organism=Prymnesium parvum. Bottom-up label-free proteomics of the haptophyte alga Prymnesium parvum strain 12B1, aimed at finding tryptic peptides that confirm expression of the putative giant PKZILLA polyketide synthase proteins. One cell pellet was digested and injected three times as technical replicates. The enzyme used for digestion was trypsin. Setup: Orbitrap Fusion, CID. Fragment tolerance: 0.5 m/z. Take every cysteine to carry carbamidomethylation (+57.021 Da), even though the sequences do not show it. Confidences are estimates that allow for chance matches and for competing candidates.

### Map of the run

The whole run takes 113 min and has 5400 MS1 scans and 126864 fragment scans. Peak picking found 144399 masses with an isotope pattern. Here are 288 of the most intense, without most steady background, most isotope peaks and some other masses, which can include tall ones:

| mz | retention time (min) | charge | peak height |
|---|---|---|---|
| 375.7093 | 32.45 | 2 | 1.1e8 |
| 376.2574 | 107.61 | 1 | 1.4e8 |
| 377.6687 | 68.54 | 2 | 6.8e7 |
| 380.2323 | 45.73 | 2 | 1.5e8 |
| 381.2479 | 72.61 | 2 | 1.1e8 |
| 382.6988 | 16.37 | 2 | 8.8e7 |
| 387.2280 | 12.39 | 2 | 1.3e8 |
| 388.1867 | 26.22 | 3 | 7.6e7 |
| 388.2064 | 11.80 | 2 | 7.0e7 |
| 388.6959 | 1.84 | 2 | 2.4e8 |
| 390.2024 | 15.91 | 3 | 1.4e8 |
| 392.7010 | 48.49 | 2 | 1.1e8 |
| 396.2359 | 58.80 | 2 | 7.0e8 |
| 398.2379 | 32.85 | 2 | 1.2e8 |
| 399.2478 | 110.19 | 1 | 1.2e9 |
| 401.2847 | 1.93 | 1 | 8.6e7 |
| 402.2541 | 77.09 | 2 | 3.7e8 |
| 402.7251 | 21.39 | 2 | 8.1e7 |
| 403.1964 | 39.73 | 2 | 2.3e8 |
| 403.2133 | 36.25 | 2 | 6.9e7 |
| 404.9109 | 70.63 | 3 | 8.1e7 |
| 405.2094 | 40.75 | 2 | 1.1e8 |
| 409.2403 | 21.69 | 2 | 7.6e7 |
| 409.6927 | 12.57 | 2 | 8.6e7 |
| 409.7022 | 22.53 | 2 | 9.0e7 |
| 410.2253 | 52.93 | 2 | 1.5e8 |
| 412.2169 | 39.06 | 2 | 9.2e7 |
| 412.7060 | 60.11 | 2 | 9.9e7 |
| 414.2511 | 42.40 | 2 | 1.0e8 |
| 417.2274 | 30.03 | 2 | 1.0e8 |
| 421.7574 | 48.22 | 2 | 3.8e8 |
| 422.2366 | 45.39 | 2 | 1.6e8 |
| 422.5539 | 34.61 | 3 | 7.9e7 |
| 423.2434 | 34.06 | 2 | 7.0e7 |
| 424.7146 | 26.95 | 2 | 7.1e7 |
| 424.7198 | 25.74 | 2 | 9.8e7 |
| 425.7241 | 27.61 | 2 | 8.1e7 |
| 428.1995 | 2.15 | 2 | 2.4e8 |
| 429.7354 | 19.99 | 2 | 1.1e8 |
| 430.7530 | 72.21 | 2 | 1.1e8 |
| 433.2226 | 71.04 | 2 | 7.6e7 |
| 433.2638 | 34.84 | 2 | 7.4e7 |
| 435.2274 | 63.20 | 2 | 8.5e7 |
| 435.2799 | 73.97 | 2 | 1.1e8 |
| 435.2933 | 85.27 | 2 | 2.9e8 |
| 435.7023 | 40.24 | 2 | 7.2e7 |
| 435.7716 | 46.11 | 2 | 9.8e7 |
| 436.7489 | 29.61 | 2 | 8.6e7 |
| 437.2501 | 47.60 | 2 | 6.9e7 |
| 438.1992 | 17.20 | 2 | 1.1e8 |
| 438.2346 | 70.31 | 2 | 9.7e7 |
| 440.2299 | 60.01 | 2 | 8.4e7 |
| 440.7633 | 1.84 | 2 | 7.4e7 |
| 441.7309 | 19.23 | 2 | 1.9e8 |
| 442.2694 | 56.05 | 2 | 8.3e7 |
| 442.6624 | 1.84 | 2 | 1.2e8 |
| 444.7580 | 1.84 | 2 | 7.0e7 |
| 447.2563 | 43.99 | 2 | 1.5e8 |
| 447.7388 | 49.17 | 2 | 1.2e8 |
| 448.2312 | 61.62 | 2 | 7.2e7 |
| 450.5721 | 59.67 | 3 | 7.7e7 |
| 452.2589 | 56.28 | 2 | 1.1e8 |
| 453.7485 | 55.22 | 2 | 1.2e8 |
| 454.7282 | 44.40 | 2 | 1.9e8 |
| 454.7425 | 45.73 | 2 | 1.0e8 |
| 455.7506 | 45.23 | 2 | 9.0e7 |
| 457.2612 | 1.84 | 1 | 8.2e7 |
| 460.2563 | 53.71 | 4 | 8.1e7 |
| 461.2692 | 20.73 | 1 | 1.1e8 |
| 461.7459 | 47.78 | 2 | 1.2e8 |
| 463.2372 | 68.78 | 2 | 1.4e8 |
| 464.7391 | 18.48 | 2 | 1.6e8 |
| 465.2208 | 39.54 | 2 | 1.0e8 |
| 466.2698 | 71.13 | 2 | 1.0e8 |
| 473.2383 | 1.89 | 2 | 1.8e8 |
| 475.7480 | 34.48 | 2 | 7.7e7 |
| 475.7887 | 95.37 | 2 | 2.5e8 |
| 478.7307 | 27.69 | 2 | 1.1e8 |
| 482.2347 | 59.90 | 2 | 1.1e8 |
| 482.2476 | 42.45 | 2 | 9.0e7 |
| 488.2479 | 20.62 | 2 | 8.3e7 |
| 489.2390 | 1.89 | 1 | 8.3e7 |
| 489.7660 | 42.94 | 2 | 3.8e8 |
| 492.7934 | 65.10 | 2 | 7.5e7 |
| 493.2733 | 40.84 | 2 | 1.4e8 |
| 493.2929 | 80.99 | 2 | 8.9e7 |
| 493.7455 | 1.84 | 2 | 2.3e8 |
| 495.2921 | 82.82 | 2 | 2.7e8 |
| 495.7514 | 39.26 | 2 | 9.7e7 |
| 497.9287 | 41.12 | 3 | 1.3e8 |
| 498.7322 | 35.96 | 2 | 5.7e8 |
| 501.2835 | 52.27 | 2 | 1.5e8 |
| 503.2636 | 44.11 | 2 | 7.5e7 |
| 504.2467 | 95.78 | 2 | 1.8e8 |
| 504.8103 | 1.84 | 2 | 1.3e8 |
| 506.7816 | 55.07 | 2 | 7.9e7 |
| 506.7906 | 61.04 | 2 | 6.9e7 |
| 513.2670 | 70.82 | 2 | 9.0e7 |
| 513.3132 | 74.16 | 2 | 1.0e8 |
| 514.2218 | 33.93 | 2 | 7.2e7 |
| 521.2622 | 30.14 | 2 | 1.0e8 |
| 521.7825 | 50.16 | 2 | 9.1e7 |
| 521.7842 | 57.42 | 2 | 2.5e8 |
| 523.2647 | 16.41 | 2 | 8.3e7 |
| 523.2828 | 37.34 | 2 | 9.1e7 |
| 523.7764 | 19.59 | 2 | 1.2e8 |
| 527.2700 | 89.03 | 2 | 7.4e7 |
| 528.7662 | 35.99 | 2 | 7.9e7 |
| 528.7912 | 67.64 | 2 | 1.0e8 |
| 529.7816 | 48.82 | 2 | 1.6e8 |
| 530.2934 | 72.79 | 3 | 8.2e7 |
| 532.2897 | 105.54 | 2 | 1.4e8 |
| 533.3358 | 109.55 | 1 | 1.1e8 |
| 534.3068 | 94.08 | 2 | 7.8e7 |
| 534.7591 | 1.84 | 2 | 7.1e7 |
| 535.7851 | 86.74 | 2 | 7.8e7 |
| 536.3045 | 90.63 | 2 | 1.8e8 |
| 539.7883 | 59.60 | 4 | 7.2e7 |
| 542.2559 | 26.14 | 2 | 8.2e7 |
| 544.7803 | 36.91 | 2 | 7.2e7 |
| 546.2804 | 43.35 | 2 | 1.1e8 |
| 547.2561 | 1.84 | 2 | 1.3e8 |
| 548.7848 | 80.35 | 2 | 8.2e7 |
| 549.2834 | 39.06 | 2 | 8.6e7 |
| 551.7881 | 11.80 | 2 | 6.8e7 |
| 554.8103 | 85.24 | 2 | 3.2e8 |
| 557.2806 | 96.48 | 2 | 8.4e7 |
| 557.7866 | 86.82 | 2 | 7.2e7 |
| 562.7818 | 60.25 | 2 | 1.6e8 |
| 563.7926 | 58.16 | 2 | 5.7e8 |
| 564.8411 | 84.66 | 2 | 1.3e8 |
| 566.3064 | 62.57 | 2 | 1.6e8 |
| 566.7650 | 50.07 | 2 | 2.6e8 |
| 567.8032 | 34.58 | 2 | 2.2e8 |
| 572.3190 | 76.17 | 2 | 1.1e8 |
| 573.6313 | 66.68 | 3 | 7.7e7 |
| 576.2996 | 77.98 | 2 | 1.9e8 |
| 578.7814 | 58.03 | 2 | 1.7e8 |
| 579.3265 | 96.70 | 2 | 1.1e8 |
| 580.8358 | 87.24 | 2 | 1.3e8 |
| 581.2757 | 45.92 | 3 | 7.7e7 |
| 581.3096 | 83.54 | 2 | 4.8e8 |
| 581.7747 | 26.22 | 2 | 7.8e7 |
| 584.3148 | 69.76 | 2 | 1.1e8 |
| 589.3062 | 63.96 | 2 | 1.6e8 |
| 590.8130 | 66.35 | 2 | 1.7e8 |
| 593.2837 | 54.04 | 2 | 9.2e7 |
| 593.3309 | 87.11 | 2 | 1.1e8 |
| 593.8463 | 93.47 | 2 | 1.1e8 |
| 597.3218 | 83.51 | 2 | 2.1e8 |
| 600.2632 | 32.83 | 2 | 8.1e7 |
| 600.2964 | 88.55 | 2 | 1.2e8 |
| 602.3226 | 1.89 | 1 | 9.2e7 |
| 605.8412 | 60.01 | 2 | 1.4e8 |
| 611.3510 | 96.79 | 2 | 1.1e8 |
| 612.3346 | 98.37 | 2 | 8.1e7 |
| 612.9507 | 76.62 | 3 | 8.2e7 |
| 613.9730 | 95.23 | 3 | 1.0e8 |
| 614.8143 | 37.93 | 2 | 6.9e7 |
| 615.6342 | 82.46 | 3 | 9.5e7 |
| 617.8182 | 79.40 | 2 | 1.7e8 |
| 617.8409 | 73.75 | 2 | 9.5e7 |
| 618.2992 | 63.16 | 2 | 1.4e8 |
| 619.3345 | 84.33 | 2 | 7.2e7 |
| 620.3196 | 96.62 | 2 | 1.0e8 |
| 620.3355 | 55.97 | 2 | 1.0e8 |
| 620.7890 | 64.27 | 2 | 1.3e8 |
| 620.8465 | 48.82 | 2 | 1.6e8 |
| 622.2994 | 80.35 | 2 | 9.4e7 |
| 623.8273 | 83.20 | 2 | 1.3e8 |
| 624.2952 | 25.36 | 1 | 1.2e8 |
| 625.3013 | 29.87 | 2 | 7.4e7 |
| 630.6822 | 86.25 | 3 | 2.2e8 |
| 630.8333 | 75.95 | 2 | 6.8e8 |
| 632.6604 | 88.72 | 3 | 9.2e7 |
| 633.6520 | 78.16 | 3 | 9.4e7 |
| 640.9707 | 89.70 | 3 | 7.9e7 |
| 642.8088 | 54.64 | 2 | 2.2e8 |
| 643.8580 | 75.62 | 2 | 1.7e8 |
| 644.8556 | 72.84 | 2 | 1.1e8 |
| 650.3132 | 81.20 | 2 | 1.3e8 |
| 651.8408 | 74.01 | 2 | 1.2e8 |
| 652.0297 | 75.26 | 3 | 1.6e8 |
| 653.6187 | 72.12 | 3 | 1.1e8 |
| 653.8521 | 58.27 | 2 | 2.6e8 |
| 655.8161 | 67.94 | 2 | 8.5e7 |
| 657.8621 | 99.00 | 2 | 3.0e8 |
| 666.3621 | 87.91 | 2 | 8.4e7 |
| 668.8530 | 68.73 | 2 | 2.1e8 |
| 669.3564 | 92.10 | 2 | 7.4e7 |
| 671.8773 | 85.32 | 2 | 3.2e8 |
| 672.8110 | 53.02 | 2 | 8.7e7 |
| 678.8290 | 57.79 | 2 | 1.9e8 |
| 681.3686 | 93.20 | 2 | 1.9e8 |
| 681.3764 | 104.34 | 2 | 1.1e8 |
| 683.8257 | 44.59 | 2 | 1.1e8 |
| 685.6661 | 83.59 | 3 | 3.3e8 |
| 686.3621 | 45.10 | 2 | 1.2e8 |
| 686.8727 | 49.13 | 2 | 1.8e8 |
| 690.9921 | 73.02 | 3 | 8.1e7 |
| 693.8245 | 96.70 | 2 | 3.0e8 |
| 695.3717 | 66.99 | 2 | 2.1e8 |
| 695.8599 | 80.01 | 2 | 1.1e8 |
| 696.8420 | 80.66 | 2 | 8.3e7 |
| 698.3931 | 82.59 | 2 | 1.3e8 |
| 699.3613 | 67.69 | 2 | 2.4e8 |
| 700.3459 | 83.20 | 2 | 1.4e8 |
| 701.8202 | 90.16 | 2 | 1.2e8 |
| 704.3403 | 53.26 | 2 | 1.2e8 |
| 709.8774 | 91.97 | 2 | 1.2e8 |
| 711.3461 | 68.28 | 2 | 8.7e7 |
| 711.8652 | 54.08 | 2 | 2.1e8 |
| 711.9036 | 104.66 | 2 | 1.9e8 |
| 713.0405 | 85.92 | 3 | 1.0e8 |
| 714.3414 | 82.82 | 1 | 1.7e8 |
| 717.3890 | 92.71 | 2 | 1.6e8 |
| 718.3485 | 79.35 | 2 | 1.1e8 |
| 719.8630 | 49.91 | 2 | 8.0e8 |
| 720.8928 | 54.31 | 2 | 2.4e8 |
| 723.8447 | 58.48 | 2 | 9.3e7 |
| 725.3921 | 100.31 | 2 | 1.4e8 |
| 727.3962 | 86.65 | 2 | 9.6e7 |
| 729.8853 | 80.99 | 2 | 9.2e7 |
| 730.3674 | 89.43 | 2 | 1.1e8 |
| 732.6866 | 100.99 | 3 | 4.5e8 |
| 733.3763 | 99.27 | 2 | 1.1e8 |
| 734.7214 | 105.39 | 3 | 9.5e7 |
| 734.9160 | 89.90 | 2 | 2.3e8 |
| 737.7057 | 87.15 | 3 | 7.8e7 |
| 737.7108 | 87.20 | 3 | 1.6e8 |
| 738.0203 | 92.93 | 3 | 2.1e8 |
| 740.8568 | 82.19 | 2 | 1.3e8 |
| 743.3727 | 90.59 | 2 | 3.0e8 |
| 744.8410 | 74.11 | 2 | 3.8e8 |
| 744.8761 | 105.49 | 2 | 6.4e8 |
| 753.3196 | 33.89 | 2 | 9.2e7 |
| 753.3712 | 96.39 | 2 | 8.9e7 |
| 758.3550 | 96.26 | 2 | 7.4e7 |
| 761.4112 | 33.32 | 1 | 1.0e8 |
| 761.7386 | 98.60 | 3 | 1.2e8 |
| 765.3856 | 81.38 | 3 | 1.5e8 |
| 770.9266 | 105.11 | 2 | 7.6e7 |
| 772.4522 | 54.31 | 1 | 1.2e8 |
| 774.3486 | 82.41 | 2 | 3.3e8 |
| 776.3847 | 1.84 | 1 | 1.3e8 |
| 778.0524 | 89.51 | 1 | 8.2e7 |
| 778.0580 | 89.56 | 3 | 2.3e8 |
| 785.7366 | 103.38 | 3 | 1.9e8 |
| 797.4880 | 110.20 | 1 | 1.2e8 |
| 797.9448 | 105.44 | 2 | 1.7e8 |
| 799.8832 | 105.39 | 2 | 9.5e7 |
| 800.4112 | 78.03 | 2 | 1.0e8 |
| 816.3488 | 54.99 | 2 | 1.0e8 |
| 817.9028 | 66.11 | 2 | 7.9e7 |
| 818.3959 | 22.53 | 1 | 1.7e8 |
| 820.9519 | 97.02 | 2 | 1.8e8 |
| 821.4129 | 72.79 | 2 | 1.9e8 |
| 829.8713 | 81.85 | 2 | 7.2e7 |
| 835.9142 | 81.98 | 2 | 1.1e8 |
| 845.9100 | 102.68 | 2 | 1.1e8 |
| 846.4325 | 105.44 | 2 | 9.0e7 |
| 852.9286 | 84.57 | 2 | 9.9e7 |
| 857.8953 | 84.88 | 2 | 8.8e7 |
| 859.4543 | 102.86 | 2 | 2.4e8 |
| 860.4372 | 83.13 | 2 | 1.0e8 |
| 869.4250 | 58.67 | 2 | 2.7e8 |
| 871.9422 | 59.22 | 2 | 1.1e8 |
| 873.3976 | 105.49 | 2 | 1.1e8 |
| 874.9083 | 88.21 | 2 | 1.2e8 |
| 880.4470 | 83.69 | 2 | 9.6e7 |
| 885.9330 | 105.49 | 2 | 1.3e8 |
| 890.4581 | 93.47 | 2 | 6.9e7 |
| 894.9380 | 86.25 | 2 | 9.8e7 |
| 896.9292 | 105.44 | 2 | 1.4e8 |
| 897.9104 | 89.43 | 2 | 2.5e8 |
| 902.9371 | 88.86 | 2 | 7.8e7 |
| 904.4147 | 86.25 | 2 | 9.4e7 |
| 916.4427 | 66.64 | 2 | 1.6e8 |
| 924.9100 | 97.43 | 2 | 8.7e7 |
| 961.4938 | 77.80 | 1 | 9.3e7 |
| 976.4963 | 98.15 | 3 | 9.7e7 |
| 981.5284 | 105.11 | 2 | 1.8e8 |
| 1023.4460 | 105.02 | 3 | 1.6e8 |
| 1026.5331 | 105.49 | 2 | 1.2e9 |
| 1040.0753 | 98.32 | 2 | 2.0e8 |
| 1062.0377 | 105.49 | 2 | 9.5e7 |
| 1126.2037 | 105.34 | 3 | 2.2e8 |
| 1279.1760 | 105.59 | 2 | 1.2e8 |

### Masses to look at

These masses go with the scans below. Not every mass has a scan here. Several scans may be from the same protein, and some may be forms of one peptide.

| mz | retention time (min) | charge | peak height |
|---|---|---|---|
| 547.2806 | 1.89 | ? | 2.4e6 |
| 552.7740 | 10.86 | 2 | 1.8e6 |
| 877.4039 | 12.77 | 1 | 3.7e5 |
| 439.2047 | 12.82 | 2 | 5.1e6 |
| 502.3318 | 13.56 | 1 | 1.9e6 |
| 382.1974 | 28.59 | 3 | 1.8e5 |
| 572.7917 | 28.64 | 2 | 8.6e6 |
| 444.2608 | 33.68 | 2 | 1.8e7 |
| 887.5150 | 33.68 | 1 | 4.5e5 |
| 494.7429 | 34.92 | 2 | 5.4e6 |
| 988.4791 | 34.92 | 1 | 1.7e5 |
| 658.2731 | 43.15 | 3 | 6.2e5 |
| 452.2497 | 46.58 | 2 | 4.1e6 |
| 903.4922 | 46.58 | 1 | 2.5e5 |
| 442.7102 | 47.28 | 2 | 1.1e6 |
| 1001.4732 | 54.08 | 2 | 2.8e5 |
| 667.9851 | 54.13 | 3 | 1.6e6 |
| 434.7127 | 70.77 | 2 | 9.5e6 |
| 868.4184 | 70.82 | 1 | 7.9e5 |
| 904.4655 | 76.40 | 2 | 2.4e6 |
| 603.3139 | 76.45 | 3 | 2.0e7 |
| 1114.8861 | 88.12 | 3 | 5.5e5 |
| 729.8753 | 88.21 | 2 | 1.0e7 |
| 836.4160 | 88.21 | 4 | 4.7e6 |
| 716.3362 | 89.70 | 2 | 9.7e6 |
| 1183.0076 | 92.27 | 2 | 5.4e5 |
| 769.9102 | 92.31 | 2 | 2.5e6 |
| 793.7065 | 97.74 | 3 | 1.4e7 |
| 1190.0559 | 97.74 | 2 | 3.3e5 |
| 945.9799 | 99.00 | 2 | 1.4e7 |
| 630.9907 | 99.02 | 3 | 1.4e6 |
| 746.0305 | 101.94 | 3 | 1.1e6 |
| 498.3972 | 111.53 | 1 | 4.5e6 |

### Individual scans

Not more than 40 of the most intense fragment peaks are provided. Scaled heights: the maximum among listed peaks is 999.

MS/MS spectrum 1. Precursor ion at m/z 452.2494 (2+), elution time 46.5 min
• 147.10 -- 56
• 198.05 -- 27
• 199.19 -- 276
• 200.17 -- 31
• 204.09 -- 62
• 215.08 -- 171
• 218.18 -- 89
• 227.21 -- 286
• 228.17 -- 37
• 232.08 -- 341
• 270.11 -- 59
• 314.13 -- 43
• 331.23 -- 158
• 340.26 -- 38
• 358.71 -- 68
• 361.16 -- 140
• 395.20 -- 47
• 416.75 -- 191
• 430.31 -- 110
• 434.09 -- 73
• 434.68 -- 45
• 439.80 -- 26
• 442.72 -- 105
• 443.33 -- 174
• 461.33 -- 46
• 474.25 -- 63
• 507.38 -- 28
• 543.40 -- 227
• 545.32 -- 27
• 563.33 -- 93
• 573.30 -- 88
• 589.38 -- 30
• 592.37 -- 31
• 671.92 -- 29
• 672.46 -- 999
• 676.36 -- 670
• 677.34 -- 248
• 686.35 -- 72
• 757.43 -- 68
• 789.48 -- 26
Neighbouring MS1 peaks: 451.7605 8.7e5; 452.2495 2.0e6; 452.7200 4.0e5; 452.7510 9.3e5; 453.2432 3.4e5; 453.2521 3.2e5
What it could be: {"ACELVLAK": "99%"}
Ion assignments:
ion	m/z
y1	147.10
a2	204.09
b2-NH3	215.08
y2	218.18
b2	232.08
y3-NH3	314.13
y3	331.23
b3	361.16
y7++	416.75
y4	430.31
precursor-H2O++	443.33
b4	474.25
y5	543.40
a5	545.32
b5	573.30
y6	672.46
b6	686.35
b7	757.43

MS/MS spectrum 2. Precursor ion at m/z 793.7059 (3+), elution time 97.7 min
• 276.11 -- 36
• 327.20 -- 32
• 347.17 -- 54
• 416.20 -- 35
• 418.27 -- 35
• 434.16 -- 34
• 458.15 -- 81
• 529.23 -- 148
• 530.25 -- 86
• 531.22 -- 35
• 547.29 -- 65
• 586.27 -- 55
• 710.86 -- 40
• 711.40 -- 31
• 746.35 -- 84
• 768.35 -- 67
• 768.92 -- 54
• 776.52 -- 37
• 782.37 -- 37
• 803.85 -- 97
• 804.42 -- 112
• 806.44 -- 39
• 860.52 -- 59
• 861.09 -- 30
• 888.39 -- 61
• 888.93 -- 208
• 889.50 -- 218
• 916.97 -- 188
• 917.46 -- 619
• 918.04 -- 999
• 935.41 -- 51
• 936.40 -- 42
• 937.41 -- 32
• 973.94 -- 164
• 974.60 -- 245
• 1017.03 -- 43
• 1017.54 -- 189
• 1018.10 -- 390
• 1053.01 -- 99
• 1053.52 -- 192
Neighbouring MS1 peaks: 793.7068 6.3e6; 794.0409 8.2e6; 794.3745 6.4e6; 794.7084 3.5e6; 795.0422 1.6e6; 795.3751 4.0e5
What it could be: {"SGMASIGGIADDKLQECLDEAAK": "90%"}
Ion assignments:
ion	m/z
b3	276.11
b4	347.17
b5-H2O	416.20
y4	418.27
b5	434.16
b6-H2O or b12-H2O++	529.23
b6	547.29
b7-H2O	586.27
y14++	803.85
y7	806.44
y16++	888.39
y17++	916.97
y8	935.41
y18++	973.94
y19++	1017.03
y20++	1053.01

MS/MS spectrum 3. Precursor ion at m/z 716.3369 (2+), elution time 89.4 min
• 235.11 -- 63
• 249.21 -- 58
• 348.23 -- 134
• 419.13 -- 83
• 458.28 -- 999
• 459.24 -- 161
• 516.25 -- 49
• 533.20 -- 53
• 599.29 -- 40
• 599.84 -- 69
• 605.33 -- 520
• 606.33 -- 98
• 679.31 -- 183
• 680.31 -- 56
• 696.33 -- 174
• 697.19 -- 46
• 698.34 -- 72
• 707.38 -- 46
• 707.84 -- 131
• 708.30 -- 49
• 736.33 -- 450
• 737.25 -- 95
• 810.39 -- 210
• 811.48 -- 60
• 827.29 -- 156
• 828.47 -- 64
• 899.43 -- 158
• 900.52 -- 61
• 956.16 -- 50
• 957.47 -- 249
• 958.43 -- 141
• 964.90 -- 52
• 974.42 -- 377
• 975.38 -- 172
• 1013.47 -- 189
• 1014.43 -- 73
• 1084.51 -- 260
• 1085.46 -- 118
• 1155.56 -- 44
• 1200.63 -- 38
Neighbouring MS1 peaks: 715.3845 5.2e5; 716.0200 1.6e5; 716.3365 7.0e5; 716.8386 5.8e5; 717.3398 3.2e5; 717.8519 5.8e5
What it could be: {"AYIANYMFPEGR": "99%"}
Ion assignments:
ion	m/z
b2	235.11
b3	348.23
b4	419.13
y4	458.28
y4 isotope	459.24
b5-NH3	516.25
b5	533.20
y10++	599.29
y5	605.33
y5 isotope	606.33
b6-NH3	679.31
b6-NH3 isotope	680.31
b6	696.33
b6 isotope	697.19
precursor-H2O++	707.38
y6	736.33
y6 isotope	737.25
b7-NH3	810.39
b7-NH3 isotope	811.48
b7	827.29
b7 isotope	828.47
y7	899.43
y7 isotope	900.52
b8-NH3	957.47
b8-NH3 isotope	958.43
b8	974.42
b8 isotope	975.38
y8	1013.47
y8 isotope	1014.43
y9	1084.51
y9 isotope	1085.46
b10	1200.63

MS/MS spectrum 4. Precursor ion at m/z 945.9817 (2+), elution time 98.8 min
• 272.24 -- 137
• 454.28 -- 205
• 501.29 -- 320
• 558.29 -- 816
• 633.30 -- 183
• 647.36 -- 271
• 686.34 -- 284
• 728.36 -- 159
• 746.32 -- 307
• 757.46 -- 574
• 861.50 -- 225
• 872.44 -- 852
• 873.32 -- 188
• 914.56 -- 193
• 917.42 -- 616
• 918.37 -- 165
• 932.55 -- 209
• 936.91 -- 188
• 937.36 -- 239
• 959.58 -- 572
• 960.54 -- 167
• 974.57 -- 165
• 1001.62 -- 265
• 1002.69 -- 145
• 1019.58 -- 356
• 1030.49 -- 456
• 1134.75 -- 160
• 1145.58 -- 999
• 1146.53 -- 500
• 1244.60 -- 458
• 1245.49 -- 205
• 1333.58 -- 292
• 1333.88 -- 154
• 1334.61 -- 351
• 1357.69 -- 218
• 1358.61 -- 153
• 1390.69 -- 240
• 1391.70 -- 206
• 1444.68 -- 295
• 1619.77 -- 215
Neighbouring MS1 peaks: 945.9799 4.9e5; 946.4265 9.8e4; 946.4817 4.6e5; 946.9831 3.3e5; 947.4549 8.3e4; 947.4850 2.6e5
What it could be: {"ILGYSLVDLCAQGPQEK": "99%"}
Ion assignments:
ion	m/z
y4	501.29
y5	558.29
b6	647.36
y6	686.34
b7-H2O	728.36
b7	746.32
y7	757.46
b8	861.50
y8	917.42
y8 isotope	918.37
precursor-H2O++	936.91
b9	974.57
y9	1030.49
y10	1145.58
y10 isotope	1146.53
y11	1244.60
y11 isotope	1245.49
b12	1333.58
y12	1357.69
y12 isotope	1358.61
b13	1390.69
b13 isotope	1391.70
y13	1444.68

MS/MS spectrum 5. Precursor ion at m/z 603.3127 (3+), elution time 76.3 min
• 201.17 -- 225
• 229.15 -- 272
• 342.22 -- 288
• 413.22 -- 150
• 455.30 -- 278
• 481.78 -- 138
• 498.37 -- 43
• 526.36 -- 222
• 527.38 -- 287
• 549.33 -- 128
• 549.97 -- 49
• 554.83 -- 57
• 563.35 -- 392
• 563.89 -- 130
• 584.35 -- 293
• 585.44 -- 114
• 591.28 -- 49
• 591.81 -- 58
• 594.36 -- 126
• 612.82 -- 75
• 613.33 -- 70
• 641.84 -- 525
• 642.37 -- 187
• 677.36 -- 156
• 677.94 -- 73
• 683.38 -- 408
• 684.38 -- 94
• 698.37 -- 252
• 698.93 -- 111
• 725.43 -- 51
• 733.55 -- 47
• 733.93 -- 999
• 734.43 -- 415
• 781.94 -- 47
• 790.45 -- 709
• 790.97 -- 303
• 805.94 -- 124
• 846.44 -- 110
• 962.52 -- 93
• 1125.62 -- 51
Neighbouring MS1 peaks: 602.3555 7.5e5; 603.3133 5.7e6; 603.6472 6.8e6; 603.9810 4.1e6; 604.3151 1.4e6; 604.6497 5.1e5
What it could be: {"DLIALGHNQYVEPGPGK": "99%"}
Ion assignments:
ion	m/z
a2	201.17
b2	229.15
b3	342.22
b4	413.22
y5	455.30
b9++	481.78
a5	498.37
b5	526.36
y15+++	527.38
b10++	563.35
y6	584.35
y6 isotope	585.44
b11++	612.82
y12++	641.84
b12++	677.36
y7	683.38
y7 isotope	684.38
y13++	698.37
y14++	733.93
y15++	790.45
y8	846.44
b9	962.52
b10	1125.62

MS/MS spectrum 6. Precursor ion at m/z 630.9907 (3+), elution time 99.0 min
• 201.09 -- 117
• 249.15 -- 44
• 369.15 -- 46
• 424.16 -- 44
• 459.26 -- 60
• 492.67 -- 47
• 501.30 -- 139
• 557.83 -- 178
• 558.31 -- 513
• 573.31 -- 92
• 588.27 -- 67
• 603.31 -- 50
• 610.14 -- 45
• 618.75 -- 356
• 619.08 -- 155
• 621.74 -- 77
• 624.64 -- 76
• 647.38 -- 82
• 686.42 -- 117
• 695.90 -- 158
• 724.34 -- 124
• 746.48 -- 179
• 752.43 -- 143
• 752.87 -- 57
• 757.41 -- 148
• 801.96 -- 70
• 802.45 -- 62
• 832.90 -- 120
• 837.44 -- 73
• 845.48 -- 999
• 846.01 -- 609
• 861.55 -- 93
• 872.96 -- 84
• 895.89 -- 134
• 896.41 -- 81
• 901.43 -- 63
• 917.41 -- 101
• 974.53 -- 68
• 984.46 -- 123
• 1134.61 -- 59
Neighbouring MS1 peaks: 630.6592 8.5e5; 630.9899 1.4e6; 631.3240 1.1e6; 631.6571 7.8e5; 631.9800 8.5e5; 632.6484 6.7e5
The same neutral mass as scan 4, at another charge and at about the same time. Recurring here: scan 4's b7, b8, b9, y4, y5, y6, y7 and y8.
What it could be: {"ILGYSLVDLCAQGPQEK": "99%"}
Ion assignments:
ion	m/z
y8++	459.26
y4	501.30
y5	558.31
y10++	573.31
b11++	603.31
b6	647.38
y6	686.42
b13++	695.90
b7	746.48
y7	757.41
y15++	832.90
b8	861.55
b16++	872.96
y8	917.41
b9	974.53
b10	1134.61

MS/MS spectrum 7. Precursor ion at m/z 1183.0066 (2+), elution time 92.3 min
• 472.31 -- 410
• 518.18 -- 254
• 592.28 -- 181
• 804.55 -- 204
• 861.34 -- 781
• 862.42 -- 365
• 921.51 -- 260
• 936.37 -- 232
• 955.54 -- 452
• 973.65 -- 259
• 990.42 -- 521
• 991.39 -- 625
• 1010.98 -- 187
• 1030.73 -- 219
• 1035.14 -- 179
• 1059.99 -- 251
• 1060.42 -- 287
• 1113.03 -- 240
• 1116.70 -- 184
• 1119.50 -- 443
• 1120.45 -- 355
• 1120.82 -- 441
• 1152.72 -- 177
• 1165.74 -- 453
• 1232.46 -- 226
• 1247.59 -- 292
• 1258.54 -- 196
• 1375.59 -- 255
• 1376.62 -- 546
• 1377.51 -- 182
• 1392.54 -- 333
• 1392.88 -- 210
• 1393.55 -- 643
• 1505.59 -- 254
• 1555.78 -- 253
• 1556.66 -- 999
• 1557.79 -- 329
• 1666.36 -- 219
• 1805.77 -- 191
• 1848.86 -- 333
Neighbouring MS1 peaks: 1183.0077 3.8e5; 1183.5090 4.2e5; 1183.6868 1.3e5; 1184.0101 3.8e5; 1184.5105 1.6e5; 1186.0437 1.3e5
What it could be: {"VFVGDYEYCLEEGNEAEDVK": "90%"}
Ion assignments:
ion	m/z
b5	518.18
y7	804.55
y8	861.34
y8 isotope	862.42
y9	990.42
y18++	1060.42
y10	1119.50
y10 isotope	1120.45
y11	1232.46
b11	1375.59
y12	1392.54
y13	1555.78

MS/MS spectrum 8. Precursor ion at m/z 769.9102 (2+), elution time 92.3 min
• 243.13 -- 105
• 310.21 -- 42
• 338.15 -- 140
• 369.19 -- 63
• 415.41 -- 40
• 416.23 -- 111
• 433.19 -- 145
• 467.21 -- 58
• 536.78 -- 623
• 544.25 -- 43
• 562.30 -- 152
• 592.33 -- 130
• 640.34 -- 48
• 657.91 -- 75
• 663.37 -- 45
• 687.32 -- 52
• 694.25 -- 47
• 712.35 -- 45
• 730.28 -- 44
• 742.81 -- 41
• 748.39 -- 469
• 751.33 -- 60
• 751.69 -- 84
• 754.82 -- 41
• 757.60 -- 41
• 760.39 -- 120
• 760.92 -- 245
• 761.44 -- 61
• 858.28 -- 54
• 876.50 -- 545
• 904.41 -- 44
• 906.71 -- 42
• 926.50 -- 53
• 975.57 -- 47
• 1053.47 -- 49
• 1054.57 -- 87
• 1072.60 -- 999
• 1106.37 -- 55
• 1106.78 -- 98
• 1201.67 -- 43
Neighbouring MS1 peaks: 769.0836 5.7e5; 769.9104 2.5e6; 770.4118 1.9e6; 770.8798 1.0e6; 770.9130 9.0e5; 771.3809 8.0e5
What it could be: {"[-17.0265]-QLLEPVKWEQGTK": "99%"}
Ion assignments:
ion	m/z
a3	310.21
b3	338.15
y4-NH3	416.23
y4	433.19
b4	467.21
y9++	536.78
y5-H2O	544.25
y5	562.30
y10-H2O++	592.33
y11++	657.91
b6	663.37
y6-H2O	730.28
y6	748.39
precursor-H2O++	760.92
y7	876.50
y8	975.57
y9-H2O	1054.57
y9	1072.60
b9	1106.78
y10	1201.67

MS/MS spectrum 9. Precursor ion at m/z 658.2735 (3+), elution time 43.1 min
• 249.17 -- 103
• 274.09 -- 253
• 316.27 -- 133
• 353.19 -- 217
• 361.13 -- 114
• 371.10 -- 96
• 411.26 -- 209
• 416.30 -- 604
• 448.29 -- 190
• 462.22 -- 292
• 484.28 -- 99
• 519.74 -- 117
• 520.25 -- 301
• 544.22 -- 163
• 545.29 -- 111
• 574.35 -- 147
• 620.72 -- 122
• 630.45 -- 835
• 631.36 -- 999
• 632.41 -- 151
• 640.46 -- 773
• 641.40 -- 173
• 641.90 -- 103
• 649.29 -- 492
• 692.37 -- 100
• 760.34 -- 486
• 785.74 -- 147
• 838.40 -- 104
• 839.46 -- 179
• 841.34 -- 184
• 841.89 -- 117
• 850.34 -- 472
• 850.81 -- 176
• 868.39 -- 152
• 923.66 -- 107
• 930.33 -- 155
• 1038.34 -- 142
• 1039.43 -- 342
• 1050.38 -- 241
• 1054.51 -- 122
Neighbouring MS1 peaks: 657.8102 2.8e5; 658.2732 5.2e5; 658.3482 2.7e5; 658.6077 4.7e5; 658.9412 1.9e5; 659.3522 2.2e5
What it could be: {"LCECKDEDYEGYHVR": "99%"}
Ion assignments:
ion	m/z
b2 or y2	274.09
y5++	316.27
y3	411.26
y7++	462.22
y8++	519.74
y4	574.35
y14+++	620.72
y5	631.36
y5 isotope	632.41
y10++	641.90
y6	760.34
y12++	785.74
b13-H2O++ or y13-H2O++	841.34
y13++ or b13++	850.34
y14++	930.33
y8	1038.34
b8	1050.38

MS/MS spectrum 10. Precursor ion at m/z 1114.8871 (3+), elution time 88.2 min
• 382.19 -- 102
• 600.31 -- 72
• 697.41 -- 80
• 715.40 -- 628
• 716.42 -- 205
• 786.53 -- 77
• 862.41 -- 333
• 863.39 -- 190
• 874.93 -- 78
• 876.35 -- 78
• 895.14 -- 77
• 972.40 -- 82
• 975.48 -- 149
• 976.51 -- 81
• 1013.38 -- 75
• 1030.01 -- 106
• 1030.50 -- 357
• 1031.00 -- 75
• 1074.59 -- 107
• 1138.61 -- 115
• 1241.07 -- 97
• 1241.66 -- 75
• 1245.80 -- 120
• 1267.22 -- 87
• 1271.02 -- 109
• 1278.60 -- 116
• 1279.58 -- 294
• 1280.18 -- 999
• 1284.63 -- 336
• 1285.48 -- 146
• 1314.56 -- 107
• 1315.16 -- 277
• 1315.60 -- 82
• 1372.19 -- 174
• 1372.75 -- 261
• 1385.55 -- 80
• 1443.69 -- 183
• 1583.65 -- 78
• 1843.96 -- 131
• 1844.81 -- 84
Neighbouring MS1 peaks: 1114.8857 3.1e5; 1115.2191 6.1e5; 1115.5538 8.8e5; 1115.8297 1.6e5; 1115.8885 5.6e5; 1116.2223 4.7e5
What it could be: {"AAESVAAGKPWTDTPESERDVAVLFPGQGTQK": "90%"}
Ion assignments:
ion	m/z
y7-H2O	697.41
y7	715.40
y7 isotope	716.42
y8	862.41
y8 isotope	863.39
y9	975.48
y9 isotope	976.51
y19++	1030.50
y10	1074.59
b24++	1241.07
y23-NH3++ or y23-H2O++	1271.02
y23++	1279.58
b13	1284.63
b13 isotope	1285.48
b25++	1314.56
y25++	1372.19
b14	1385.55
y27++	1443.69
y17-NH3	1843.96
y17-NH3 isotope	1844.81

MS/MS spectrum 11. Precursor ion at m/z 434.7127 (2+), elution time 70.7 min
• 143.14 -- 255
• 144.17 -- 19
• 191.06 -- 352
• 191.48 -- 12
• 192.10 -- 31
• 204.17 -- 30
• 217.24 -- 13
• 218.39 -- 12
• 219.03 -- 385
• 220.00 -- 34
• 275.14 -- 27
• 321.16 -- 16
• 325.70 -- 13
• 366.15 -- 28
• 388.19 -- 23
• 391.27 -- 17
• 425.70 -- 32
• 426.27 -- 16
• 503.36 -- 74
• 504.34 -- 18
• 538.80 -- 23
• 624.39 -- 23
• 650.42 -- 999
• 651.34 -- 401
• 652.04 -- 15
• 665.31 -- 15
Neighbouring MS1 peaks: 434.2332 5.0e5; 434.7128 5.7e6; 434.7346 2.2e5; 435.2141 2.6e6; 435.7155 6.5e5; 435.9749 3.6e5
What it could be: {"SMFDIAGK": "99%"}
Ion assignments:
ion	m/z
a2	191.06
y2	204.17
b2	219.03
y3	275.14
b3	366.15
y4	388.19
precursor-H2O++	425.70
y5	503.36
y5 isotope	504.34
y6	650.42
y6 isotope	651.34
b6	665.31

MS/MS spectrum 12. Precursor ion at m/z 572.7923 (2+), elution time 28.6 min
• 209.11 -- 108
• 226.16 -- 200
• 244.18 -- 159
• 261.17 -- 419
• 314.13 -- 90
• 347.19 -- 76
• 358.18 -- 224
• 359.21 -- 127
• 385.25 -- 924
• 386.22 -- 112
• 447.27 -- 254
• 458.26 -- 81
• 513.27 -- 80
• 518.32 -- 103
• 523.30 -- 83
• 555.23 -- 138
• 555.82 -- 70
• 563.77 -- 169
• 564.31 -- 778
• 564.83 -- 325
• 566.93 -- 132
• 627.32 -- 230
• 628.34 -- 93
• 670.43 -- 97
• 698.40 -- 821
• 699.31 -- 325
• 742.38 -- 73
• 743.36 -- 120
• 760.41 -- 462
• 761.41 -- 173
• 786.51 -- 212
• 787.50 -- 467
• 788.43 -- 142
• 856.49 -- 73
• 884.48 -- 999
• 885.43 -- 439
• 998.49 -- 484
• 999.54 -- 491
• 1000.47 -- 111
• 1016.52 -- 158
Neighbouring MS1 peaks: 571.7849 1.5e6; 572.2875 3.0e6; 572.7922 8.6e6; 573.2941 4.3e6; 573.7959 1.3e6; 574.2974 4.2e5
What it could be: {"RIDQNAWNK": "99%"}
Ion assignments:
ion	m/z
y2-NH3	244.18
y2	261.17
b3	385.25
b3 isotope	386.22
y3	447.27
b4	513.27
y4	518.32
precursor-H2O++	563.77
b5	627.32
b5 isotope	628.34
a6	670.43
b6	698.40
b6 isotope	699.31
y6-H2O	742.38
y6-NH3	743.36
y6	760.41
y6 isotope	761.41
a7	856.49
b7	884.48
b7 isotope	885.43
b8	998.49

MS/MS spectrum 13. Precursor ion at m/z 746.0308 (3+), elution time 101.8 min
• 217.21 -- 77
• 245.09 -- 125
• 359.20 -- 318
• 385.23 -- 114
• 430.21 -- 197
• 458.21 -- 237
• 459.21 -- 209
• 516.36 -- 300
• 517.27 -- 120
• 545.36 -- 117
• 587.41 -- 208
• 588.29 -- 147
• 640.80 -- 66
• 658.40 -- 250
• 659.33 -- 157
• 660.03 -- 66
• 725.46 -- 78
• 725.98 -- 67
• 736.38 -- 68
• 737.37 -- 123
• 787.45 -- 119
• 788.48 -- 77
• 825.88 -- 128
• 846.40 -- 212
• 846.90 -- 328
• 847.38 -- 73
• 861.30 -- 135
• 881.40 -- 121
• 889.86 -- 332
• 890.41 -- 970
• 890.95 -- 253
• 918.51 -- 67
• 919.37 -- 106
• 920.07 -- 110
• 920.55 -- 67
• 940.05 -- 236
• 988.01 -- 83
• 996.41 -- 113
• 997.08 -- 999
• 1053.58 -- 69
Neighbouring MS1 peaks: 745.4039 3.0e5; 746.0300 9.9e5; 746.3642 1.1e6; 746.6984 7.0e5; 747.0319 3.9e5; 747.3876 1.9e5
What it could be: {"MLNVSGAFHTPYMEAAGAALGK": "99%"}
Ion assignments:
ion	m/z
a2	217.21
b2	245.09
b3	359.20
b4	458.21
y6	516.36
y6 isotope	517.27
b5	545.36
y7	587.41
y13++	640.80
y8	658.40
b12++	660.03
b13++	725.46
y9	787.45
y9 isotope	788.48
y17++	846.90
b16++	861.30
y18++	890.41
y10	918.51
y20++	996.41

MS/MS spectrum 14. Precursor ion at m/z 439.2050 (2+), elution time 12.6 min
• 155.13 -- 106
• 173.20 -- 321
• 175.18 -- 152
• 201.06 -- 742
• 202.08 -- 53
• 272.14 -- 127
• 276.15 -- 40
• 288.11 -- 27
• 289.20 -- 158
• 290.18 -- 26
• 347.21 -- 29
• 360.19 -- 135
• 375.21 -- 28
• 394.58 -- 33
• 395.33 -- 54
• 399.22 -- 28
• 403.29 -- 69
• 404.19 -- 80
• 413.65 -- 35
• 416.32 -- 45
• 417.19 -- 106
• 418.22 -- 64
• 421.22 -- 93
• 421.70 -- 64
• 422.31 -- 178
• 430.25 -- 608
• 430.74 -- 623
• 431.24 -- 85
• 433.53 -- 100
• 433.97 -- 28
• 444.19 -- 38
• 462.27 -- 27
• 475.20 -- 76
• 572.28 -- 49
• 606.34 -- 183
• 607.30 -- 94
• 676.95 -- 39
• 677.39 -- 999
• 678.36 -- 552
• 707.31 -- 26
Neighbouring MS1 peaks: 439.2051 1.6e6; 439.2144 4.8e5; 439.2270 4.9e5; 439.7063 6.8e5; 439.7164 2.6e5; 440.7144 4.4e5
What it could be: {"AEAMDAAAK": "99%"}
Ion assignments:
ion	m/z
a2	173.20
b2	201.06
b3	272.14
y3	289.20
y4	360.19
a4	375.21
b4	403.29
precursor-H2O++	430.25
y5	475.20
y6	606.34
y6 isotope	607.30
y7	677.39
y7 isotope	678.36

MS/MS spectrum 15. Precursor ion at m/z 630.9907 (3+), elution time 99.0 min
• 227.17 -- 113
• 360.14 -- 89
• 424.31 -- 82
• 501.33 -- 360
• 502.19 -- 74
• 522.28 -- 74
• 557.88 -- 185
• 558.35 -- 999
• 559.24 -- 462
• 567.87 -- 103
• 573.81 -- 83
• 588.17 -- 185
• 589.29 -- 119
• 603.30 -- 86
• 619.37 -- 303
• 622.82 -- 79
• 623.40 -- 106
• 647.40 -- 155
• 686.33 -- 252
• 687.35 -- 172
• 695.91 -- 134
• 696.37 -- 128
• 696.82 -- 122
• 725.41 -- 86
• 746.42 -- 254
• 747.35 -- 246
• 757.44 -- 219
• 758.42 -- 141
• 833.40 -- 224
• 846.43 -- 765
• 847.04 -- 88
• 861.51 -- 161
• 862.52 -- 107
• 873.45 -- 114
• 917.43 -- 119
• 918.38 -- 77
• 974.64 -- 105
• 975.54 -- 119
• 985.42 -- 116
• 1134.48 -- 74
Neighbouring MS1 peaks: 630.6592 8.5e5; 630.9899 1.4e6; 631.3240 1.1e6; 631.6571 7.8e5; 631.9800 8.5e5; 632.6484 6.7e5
The same precursor as scan 6 and at about the same time. Shared peaks include that scan's b11++, b13++, y4, y5, y6, y7, y8 and y15++.
What it could be: {"ILGYSLVDLCAQGPQEK": "99%"}
Ion assignments:
ion	m/z
b2	227.17
y4	501.33
y4 isotope	502.19
y5	558.35
y5 isotope	559.24
b10++	567.87
b11++	603.30
a6	619.37
y11++	622.82
b6	647.40
y6	686.33
b13++	695.91
b7	746.42
y7	757.44
y15++	833.40
b8	861.51
b8 isotope	862.52
y8	917.43
y8 isotope	918.38
b9	974.64
b10	1134.48

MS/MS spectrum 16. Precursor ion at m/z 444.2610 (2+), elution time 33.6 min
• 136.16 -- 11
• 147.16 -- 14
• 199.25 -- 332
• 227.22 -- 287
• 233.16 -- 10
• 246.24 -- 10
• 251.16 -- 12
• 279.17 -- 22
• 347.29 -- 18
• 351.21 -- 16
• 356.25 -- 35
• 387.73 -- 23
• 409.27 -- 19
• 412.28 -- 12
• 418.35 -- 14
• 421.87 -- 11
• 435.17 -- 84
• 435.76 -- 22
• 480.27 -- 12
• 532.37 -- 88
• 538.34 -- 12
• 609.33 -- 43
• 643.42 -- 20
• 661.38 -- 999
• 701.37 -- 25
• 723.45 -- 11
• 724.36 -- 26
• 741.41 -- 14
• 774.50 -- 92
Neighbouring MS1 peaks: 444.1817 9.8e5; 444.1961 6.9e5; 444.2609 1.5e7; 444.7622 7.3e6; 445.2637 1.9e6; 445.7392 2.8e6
What it could be: {"LLENATVK": "99%"}
Ion assignments:
ion	m/z
y1	147.16
a2	199.25
b2	227.22
y2	246.24
y3	347.29
b3	356.25
y7++	387.73
precursor-H2O++	435.17
y5	532.37
y6	661.38
b7-NH3	724.36
b7	741.41
y7	774.50

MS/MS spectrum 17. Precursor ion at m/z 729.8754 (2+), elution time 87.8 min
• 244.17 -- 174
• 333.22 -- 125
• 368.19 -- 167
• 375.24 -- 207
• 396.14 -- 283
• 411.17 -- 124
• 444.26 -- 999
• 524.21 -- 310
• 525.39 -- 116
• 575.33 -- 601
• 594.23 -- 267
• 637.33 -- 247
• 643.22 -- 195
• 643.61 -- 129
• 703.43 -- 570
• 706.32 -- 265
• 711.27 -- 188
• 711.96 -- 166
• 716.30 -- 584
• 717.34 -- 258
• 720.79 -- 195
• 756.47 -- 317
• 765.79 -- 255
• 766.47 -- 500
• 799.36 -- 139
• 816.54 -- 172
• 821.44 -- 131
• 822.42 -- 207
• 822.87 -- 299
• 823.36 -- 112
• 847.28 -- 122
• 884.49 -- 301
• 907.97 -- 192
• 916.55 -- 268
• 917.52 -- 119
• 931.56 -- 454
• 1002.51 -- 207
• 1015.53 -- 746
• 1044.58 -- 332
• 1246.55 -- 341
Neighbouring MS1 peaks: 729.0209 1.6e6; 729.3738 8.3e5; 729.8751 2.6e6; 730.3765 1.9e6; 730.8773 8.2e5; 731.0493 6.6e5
What it could be: {"VLDEADIQMPSIK": "99%"}
Ion assignments:
ion	m/z
y4	444.26
y5	575.33
b6	643.22
y6	703.43
precursor-H2O++	720.79
b7	756.47
y7	816.54
b8	884.49
y8	931.56
y9	1002.51
b9	1015.53
y11	1246.55

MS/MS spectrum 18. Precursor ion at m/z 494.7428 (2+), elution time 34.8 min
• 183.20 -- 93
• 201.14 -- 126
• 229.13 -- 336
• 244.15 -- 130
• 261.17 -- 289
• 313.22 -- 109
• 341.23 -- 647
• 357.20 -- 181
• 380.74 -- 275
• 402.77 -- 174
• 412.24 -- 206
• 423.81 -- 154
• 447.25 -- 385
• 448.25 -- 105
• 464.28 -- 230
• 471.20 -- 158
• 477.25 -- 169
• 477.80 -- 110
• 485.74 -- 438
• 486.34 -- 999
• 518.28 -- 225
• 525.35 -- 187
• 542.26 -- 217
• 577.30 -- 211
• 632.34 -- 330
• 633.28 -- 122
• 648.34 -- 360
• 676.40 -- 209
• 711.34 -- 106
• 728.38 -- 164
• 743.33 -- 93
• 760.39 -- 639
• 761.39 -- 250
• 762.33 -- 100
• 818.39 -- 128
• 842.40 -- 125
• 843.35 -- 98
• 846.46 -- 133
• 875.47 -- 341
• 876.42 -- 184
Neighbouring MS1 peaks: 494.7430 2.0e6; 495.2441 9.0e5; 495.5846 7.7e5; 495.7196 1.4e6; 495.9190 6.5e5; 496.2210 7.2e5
Relative to scan 12, the neutral mass is about 156.10 Da lighter. Shared peaks include scan 12's y2, y3, y4 and y6. Moved by the same mass: scan 12's b3 to 229.13 (b2 here), b4 to 357.20 (b3 here), b5 to 471.20 (b4 here), b6 to 542.26 (b5 here), b7 to 728.38 (b6 here).
What it could be: {"IDQNAWNK": "99%"}
Ion assignments:
ion	m/z
a2	201.14
b2	229.13
y2-NH3	244.15
y2	261.17
b3	357.20
y6++	380.74
y3	447.25
y3 isotope	448.25
b4	471.20
precursor-H2O++	485.74
y4	518.28
b5	542.26
y5	632.34
y5 isotope	633.28
b6-NH3	711.34
b6	728.38
y6-NH3	743.33
y6	760.39
y6 isotope	761.39
b7	842.40
y7	875.47
y7 isotope	876.42

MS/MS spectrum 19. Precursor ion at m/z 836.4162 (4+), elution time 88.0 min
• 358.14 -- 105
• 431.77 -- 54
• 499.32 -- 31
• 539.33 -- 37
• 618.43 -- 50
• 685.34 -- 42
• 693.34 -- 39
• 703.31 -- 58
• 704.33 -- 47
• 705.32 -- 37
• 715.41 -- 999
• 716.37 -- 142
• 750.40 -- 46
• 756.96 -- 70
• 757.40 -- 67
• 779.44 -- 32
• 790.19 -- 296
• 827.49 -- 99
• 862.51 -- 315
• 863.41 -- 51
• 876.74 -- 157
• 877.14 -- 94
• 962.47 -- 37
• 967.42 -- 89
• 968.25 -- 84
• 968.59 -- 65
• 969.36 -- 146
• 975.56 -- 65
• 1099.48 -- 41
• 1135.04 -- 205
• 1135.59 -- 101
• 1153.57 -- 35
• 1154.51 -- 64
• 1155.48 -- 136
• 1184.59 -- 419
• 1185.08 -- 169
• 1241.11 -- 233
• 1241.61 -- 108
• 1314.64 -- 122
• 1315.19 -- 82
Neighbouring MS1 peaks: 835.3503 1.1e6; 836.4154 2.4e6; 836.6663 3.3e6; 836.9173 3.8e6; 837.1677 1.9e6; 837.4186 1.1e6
The same neutral mass as scan 10, in a different charge state and at about the same time. The peaks in common include scan 10's b24++, b25++, y7, y8 and y9.
What it could be: {"AAESVAAGKPWTDTPESERDVAVLFPGQGTQK": "90%"}
Ion assignments:
ion	m/z
y3-H2O or y7++	358.14
y8++	431.77
y6	618.43
b14++	693.34
y7	715.41
y7 isotope	716.37
b23+++	790.19
y8	862.51
y8 isotope	863.41
b25+++	877.14
y9	975.56
b21++	1099.48
b22++	1135.04
b23++	1184.59
b24++	1241.11
b25++	1314.64

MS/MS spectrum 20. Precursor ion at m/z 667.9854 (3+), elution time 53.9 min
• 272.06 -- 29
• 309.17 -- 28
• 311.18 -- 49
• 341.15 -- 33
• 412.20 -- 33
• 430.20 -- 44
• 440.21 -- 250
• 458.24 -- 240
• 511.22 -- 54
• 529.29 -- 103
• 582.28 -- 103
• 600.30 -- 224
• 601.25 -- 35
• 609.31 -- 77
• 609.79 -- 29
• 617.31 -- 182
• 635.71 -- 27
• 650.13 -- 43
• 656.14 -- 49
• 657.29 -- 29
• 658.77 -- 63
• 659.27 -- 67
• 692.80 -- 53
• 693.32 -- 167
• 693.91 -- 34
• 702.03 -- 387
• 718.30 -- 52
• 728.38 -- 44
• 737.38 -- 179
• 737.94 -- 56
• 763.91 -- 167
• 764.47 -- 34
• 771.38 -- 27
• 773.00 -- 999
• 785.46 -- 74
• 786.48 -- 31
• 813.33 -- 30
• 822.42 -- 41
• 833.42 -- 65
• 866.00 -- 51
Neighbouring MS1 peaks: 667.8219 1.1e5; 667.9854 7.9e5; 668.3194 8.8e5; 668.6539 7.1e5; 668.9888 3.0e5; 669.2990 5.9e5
Relative to scan 10, the neutral mass is about 1340.71 Da lighter. Shifted by that mass, divided by the ion's charge: that scan's y23++ to 609.31 (y10++ here), y25++ to 702.03 (y12++ here), y27++ to 773.00 (y14++ here).
What it could be: {"AAESVAAGKPWTDTPESER": "99%"}
Ion assignments:
ion	m/z
b3	272.06
y5++	309.17
b4-H2O	341.15
a5	430.20
b5-H2O	440.21
b5	458.24
b6-H2O	511.22
b6	529.29
b7-H2O	582.28
b7 or y5-NH3	600.30
y10++	609.31
y5	617.31
y12++	702.03
y6	718.30
y13++	737.38
y14-H2O++	763.91
y14++	773.00
b9	785.46
b9 isotope	786.48
y15++	822.42
y7	833.42
y16++	866.00

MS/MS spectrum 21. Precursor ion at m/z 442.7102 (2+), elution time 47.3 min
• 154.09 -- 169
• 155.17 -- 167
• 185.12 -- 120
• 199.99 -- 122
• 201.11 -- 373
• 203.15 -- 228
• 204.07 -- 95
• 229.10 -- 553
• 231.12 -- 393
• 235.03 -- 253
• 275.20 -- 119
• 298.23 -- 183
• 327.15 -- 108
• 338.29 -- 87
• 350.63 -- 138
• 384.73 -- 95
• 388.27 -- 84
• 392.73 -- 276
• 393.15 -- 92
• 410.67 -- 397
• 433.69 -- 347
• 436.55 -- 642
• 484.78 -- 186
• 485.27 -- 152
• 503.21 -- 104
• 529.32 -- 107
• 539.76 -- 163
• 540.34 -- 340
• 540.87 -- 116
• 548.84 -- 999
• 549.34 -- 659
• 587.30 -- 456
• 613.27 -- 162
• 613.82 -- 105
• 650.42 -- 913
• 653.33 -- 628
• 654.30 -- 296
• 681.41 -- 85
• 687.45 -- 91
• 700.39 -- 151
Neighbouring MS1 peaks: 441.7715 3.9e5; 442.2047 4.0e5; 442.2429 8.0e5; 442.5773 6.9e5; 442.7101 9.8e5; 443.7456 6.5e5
Against scan 11, the neutral mass is about 16.00 Da heavier. The peaks in common include that scan's y3, y4, y5 and y6. Shifted by that mass: that scan's b2 to 235.03, b6 to 681.41.
What it could be: {"SM[+15.9949]FDIAGK": "99%"}
Ion assignments:
ion	m/z
b2	235.03
y3	275.20
y4	388.27
precursor-H2O++	433.69
y5-H2O	485.27
y5	503.21
y6	650.42
b6	681.41

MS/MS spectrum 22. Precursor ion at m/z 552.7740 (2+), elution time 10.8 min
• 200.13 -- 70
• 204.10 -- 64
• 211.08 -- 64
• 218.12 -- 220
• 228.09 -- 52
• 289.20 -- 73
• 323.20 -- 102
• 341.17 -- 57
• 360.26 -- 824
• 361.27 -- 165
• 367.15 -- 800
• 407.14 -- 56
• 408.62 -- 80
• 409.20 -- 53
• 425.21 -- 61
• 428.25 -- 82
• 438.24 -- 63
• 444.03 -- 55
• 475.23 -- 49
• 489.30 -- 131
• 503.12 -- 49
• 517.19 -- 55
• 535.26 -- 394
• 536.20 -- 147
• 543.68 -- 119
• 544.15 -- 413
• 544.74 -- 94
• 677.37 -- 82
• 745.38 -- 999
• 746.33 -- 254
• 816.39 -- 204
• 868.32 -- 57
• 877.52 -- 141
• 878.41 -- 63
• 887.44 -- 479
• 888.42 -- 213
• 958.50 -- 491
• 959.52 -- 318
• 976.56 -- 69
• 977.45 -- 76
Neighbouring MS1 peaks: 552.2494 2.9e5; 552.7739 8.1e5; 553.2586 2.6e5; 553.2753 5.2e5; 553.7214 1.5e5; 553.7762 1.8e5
Against scan 14, this peptide measures about 227.14 Da heavier. Recurring here: that scan's y3, y4, y5 and y7. Moved by the same mass: scan 14's b2 to 428.25 (b4 here).
What it could be: {"ARAEAMDAAAK": "99%"}
Ion assignments:
ion	m/z
b2-NH3	211.08
y2	218.12
b2	228.09
y3	289.20
y4	360.26
y4 isotope	361.27
b4	428.25
y5	475.23
precursor-H2O++	544.15
y7	677.37
b7	745.38
b7 isotope	746.33
b8	816.39
y9	877.52
y9 isotope	878.41
b9	887.44
b9 isotope	888.42
b10	958.50
b10 isotope	959.52

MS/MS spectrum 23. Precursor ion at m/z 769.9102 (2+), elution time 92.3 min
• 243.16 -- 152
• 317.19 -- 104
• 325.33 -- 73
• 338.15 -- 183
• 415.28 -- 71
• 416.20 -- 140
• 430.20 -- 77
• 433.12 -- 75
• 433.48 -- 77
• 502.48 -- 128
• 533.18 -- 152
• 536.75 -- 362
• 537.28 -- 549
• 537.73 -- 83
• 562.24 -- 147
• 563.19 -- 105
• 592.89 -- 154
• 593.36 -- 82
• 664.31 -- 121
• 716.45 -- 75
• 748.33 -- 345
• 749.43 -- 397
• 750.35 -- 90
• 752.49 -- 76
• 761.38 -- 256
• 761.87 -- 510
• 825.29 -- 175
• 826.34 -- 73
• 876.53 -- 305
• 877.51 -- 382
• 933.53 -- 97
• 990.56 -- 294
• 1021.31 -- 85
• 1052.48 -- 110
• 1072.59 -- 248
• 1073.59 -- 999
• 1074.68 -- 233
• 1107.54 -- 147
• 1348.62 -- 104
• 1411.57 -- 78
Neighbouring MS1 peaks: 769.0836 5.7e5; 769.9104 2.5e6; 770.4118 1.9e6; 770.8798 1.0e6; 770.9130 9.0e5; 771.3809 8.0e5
Same precursor as scan 8 and at about the same time. The peaks in common include that scan's b3, y4, y5, y6, y7, y9 and y9++.
What it could be: {"[-17.0265]-QLLEPVKWEQGTK": "99%"}
Ion assignments:
ion	m/z
b3	338.15
y4-H2O	415.28
y4-NH3	416.20
y4	433.12
y9++	537.28
y5	562.24
y6	748.33
precursor-NH3++	761.87
y7	876.53
y9	1072.59

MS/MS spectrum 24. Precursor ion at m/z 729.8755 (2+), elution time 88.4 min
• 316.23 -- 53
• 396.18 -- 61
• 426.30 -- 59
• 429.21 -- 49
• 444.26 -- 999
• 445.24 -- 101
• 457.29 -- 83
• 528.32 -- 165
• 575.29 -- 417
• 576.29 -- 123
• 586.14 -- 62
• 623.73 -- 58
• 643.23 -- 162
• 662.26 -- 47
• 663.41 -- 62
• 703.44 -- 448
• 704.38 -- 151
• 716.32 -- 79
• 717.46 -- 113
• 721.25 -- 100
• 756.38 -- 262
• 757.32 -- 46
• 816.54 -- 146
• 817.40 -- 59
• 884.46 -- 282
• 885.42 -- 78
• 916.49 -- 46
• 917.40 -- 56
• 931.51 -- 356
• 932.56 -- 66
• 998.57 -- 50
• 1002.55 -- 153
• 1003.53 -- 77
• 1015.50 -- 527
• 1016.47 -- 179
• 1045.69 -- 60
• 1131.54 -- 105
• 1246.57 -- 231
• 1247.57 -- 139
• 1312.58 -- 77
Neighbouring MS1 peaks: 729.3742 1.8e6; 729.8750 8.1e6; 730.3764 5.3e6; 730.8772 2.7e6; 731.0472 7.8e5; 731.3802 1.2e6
The same precursor as scan 17. Shared peaks include that scan's b9, y4, y5, y6, y7, y8, y9 and y11.
What it could be: {"VLDEADIQMPSIK": "99%"}
Ion assignments:
ion	m/z
y4-H2O	426.30
a4	429.21
y4	444.26
y4 isotope	445.24
b4	457.29
b5	528.32
y5	575.29
y5 isotope	576.29
y11++	623.73
b6	643.23
y6	703.44
y6 isotope	704.38
b7	756.38
b7 isotope	757.32
y7	816.54
y7 isotope	817.40
b8	884.46
b8 isotope	885.42
y8	931.51
y8 isotope	932.56
b9-NH3	998.57
y9	1002.55
y9 isotope	1003.53
b9	1015.50
b9 isotope	1016.47
y10	1131.54
y11	1246.57
y11 isotope	1247.57
b12	1312.58

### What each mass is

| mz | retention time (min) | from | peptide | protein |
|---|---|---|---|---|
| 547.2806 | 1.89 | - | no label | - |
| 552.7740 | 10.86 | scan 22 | ARAEAMDAAAK | Malonyl-CoA:ACP transacylase (MAT) domain-containing protein (A0AB34IFB6) |
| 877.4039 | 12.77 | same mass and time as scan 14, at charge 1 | AEAMDAAAK | Malonyl-CoA:ACP transacylase (MAT) domain-containing protein (A0AB34IFB6) |
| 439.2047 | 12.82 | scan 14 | AEAMDAAAK | Malonyl-CoA:ACP transacylase (MAT) domain-containing protein (A0AB34IFB6) |
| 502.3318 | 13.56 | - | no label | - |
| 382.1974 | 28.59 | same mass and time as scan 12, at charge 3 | RIDQNAWNK | Malonyl-CoA:ACP transacylase (MAT) domain-containing protein (A0AB34IFB6) |
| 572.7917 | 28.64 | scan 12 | RIDQNAWNK | Malonyl-CoA:ACP transacylase (MAT) domain-containing protein (A0AB34IFB6) |
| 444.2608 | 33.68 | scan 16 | LLENATVK | Malonyl-CoA:ACP transacylase (MAT) domain-containing protein (A0AB34IFB6) |
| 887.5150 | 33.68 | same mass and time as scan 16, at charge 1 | LLENATVK | Malonyl-CoA:ACP transacylase (MAT) domain-containing protein (A0AB34IFB6) |
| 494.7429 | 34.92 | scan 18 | IDQNAWNK | Malonyl-CoA:ACP transacylase (MAT) domain-containing protein (A0AB34IFB6) |
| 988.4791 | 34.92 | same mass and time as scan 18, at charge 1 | IDQNAWNK | Malonyl-CoA:ACP transacylase (MAT) domain-containing protein (A0AB34IFB6) |
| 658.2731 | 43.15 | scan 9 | LCECKDEDYEGYHVR | Malonyl-CoA:ACP transacylase (MAT) domain-containing protein (A0AB34IFB6) |
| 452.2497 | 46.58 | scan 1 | ACELVLAK | Malonyl-CoA:ACP transacylase (MAT) domain-containing protein (A0AB34IFB6) |
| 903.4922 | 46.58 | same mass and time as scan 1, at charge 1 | ACELVLAK | Malonyl-CoA:ACP transacylase (MAT) domain-containing protein (A0AB34IFB6) |
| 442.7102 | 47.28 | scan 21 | SM[+15.9949]FDIAGK | Malonyl-CoA:ACP transacylase (MAT) domain-containing protein (A0AB34IFB6) |
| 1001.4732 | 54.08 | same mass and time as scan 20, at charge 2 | AAESVAAGKPWTDTPESER | Malonyl-CoA:ACP transacylase (MAT) domain-containing protein (A0AB34IFB6) |
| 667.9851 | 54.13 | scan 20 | AAESVAAGKPWTDTPESER | Malonyl-CoA:ACP transacylase (MAT) domain-containing protein (A0AB34IFB6) |
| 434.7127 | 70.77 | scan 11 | SMFDIAGK | Malonyl-CoA:ACP transacylase (MAT) domain-containing protein (A0AB34IFB6) |
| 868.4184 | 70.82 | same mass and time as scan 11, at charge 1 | SMFDIAGK | Malonyl-CoA:ACP transacylase (MAT) domain-containing protein (A0AB34IFB6) |
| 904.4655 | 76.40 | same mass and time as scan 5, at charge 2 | DLIALGHNQYVEPGPGK | Malonyl-CoA:ACP transacylase (MAT) domain-containing protein (A0AB34IFB6) |
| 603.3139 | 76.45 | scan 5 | DLIALGHNQYVEPGPGK | Malonyl-CoA:ACP transacylase (MAT) domain-containing protein (A0AB34IFB6) |
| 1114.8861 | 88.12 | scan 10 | AAESVAAGKPWTDTPESERDVAVLFPGQGTQK | Malonyl-CoA:ACP transacylase (MAT) domain-containing protein (A0AB34IFB6) |
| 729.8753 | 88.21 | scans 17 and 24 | VLDEADIQMPSIK | Malonyl-CoA:ACP transacylase (MAT) domain-containing protein (A0AB34IFB6) |
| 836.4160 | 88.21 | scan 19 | AAESVAAGKPWTDTPESERDVAVLFPGQGTQK | Malonyl-CoA:ACP transacylase (MAT) domain-containing protein (A0AB34IFB6) |
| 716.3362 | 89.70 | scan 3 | AYIANYMFPEGR | Malonyl-CoA:ACP transacylase (MAT) domain-containing protein (A0AB34IFB6) |
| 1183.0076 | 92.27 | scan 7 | VFVGDYEYCLEEGNEAEDVK | Malonyl-CoA:ACP transacylase (MAT) domain-containing protein (A0AB34IFB6) |
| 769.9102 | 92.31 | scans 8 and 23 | [-17.0265]-QLLEPVKWEQGTK | Malonyl-CoA:ACP transacylase (MAT) domain-containing protein (A0AB34IFB6) |
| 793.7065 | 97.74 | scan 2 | SGMASIGGIADDKLQECLDEAAK | Malonyl-CoA:ACP transacylase (MAT) domain-containing protein (A0AB34IFB6) |
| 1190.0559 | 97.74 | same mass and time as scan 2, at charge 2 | SGMASIGGIADDKLQECLDEAAK | Malonyl-CoA:ACP transacylase (MAT) domain-containing protein (A0AB34IFB6) |
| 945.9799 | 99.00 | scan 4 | ILGYSLVDLCAQGPQEK | Malonyl-CoA:ACP transacylase (MAT) domain-containing protein (A0AB34IFB6) |
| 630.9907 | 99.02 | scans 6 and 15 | ILGYSLVDLCAQGPQEK | Malonyl-CoA:ACP transacylase (MAT) domain-containing protein (A0AB34IFB6) |
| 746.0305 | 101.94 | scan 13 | MLNVSGAFHTPYMEAAGAALGK | Malonyl-CoA:ACP transacylase (MAT) domain-containing protein (A0AB34IFB6) |
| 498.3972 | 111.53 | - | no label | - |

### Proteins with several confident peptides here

- Scans 1, 2, 3, 4, 5, 6, 7, 8, 9, 10, 11, 12, 13, 14, 15, 16, 17, 18, 19, 20, 21, 22, 23 and 24: 18 peptides of Malonyl-CoA:ACP transacylase (MAT) domain-containing protein (AB1Y20_014142, A0AB34IFB6). These scans cover residues 43-77, 146-177, 184-216, 280-290, 294-316, 323-334, 346-353, 360-394, 417-446 and 454-462 of its 468 residues.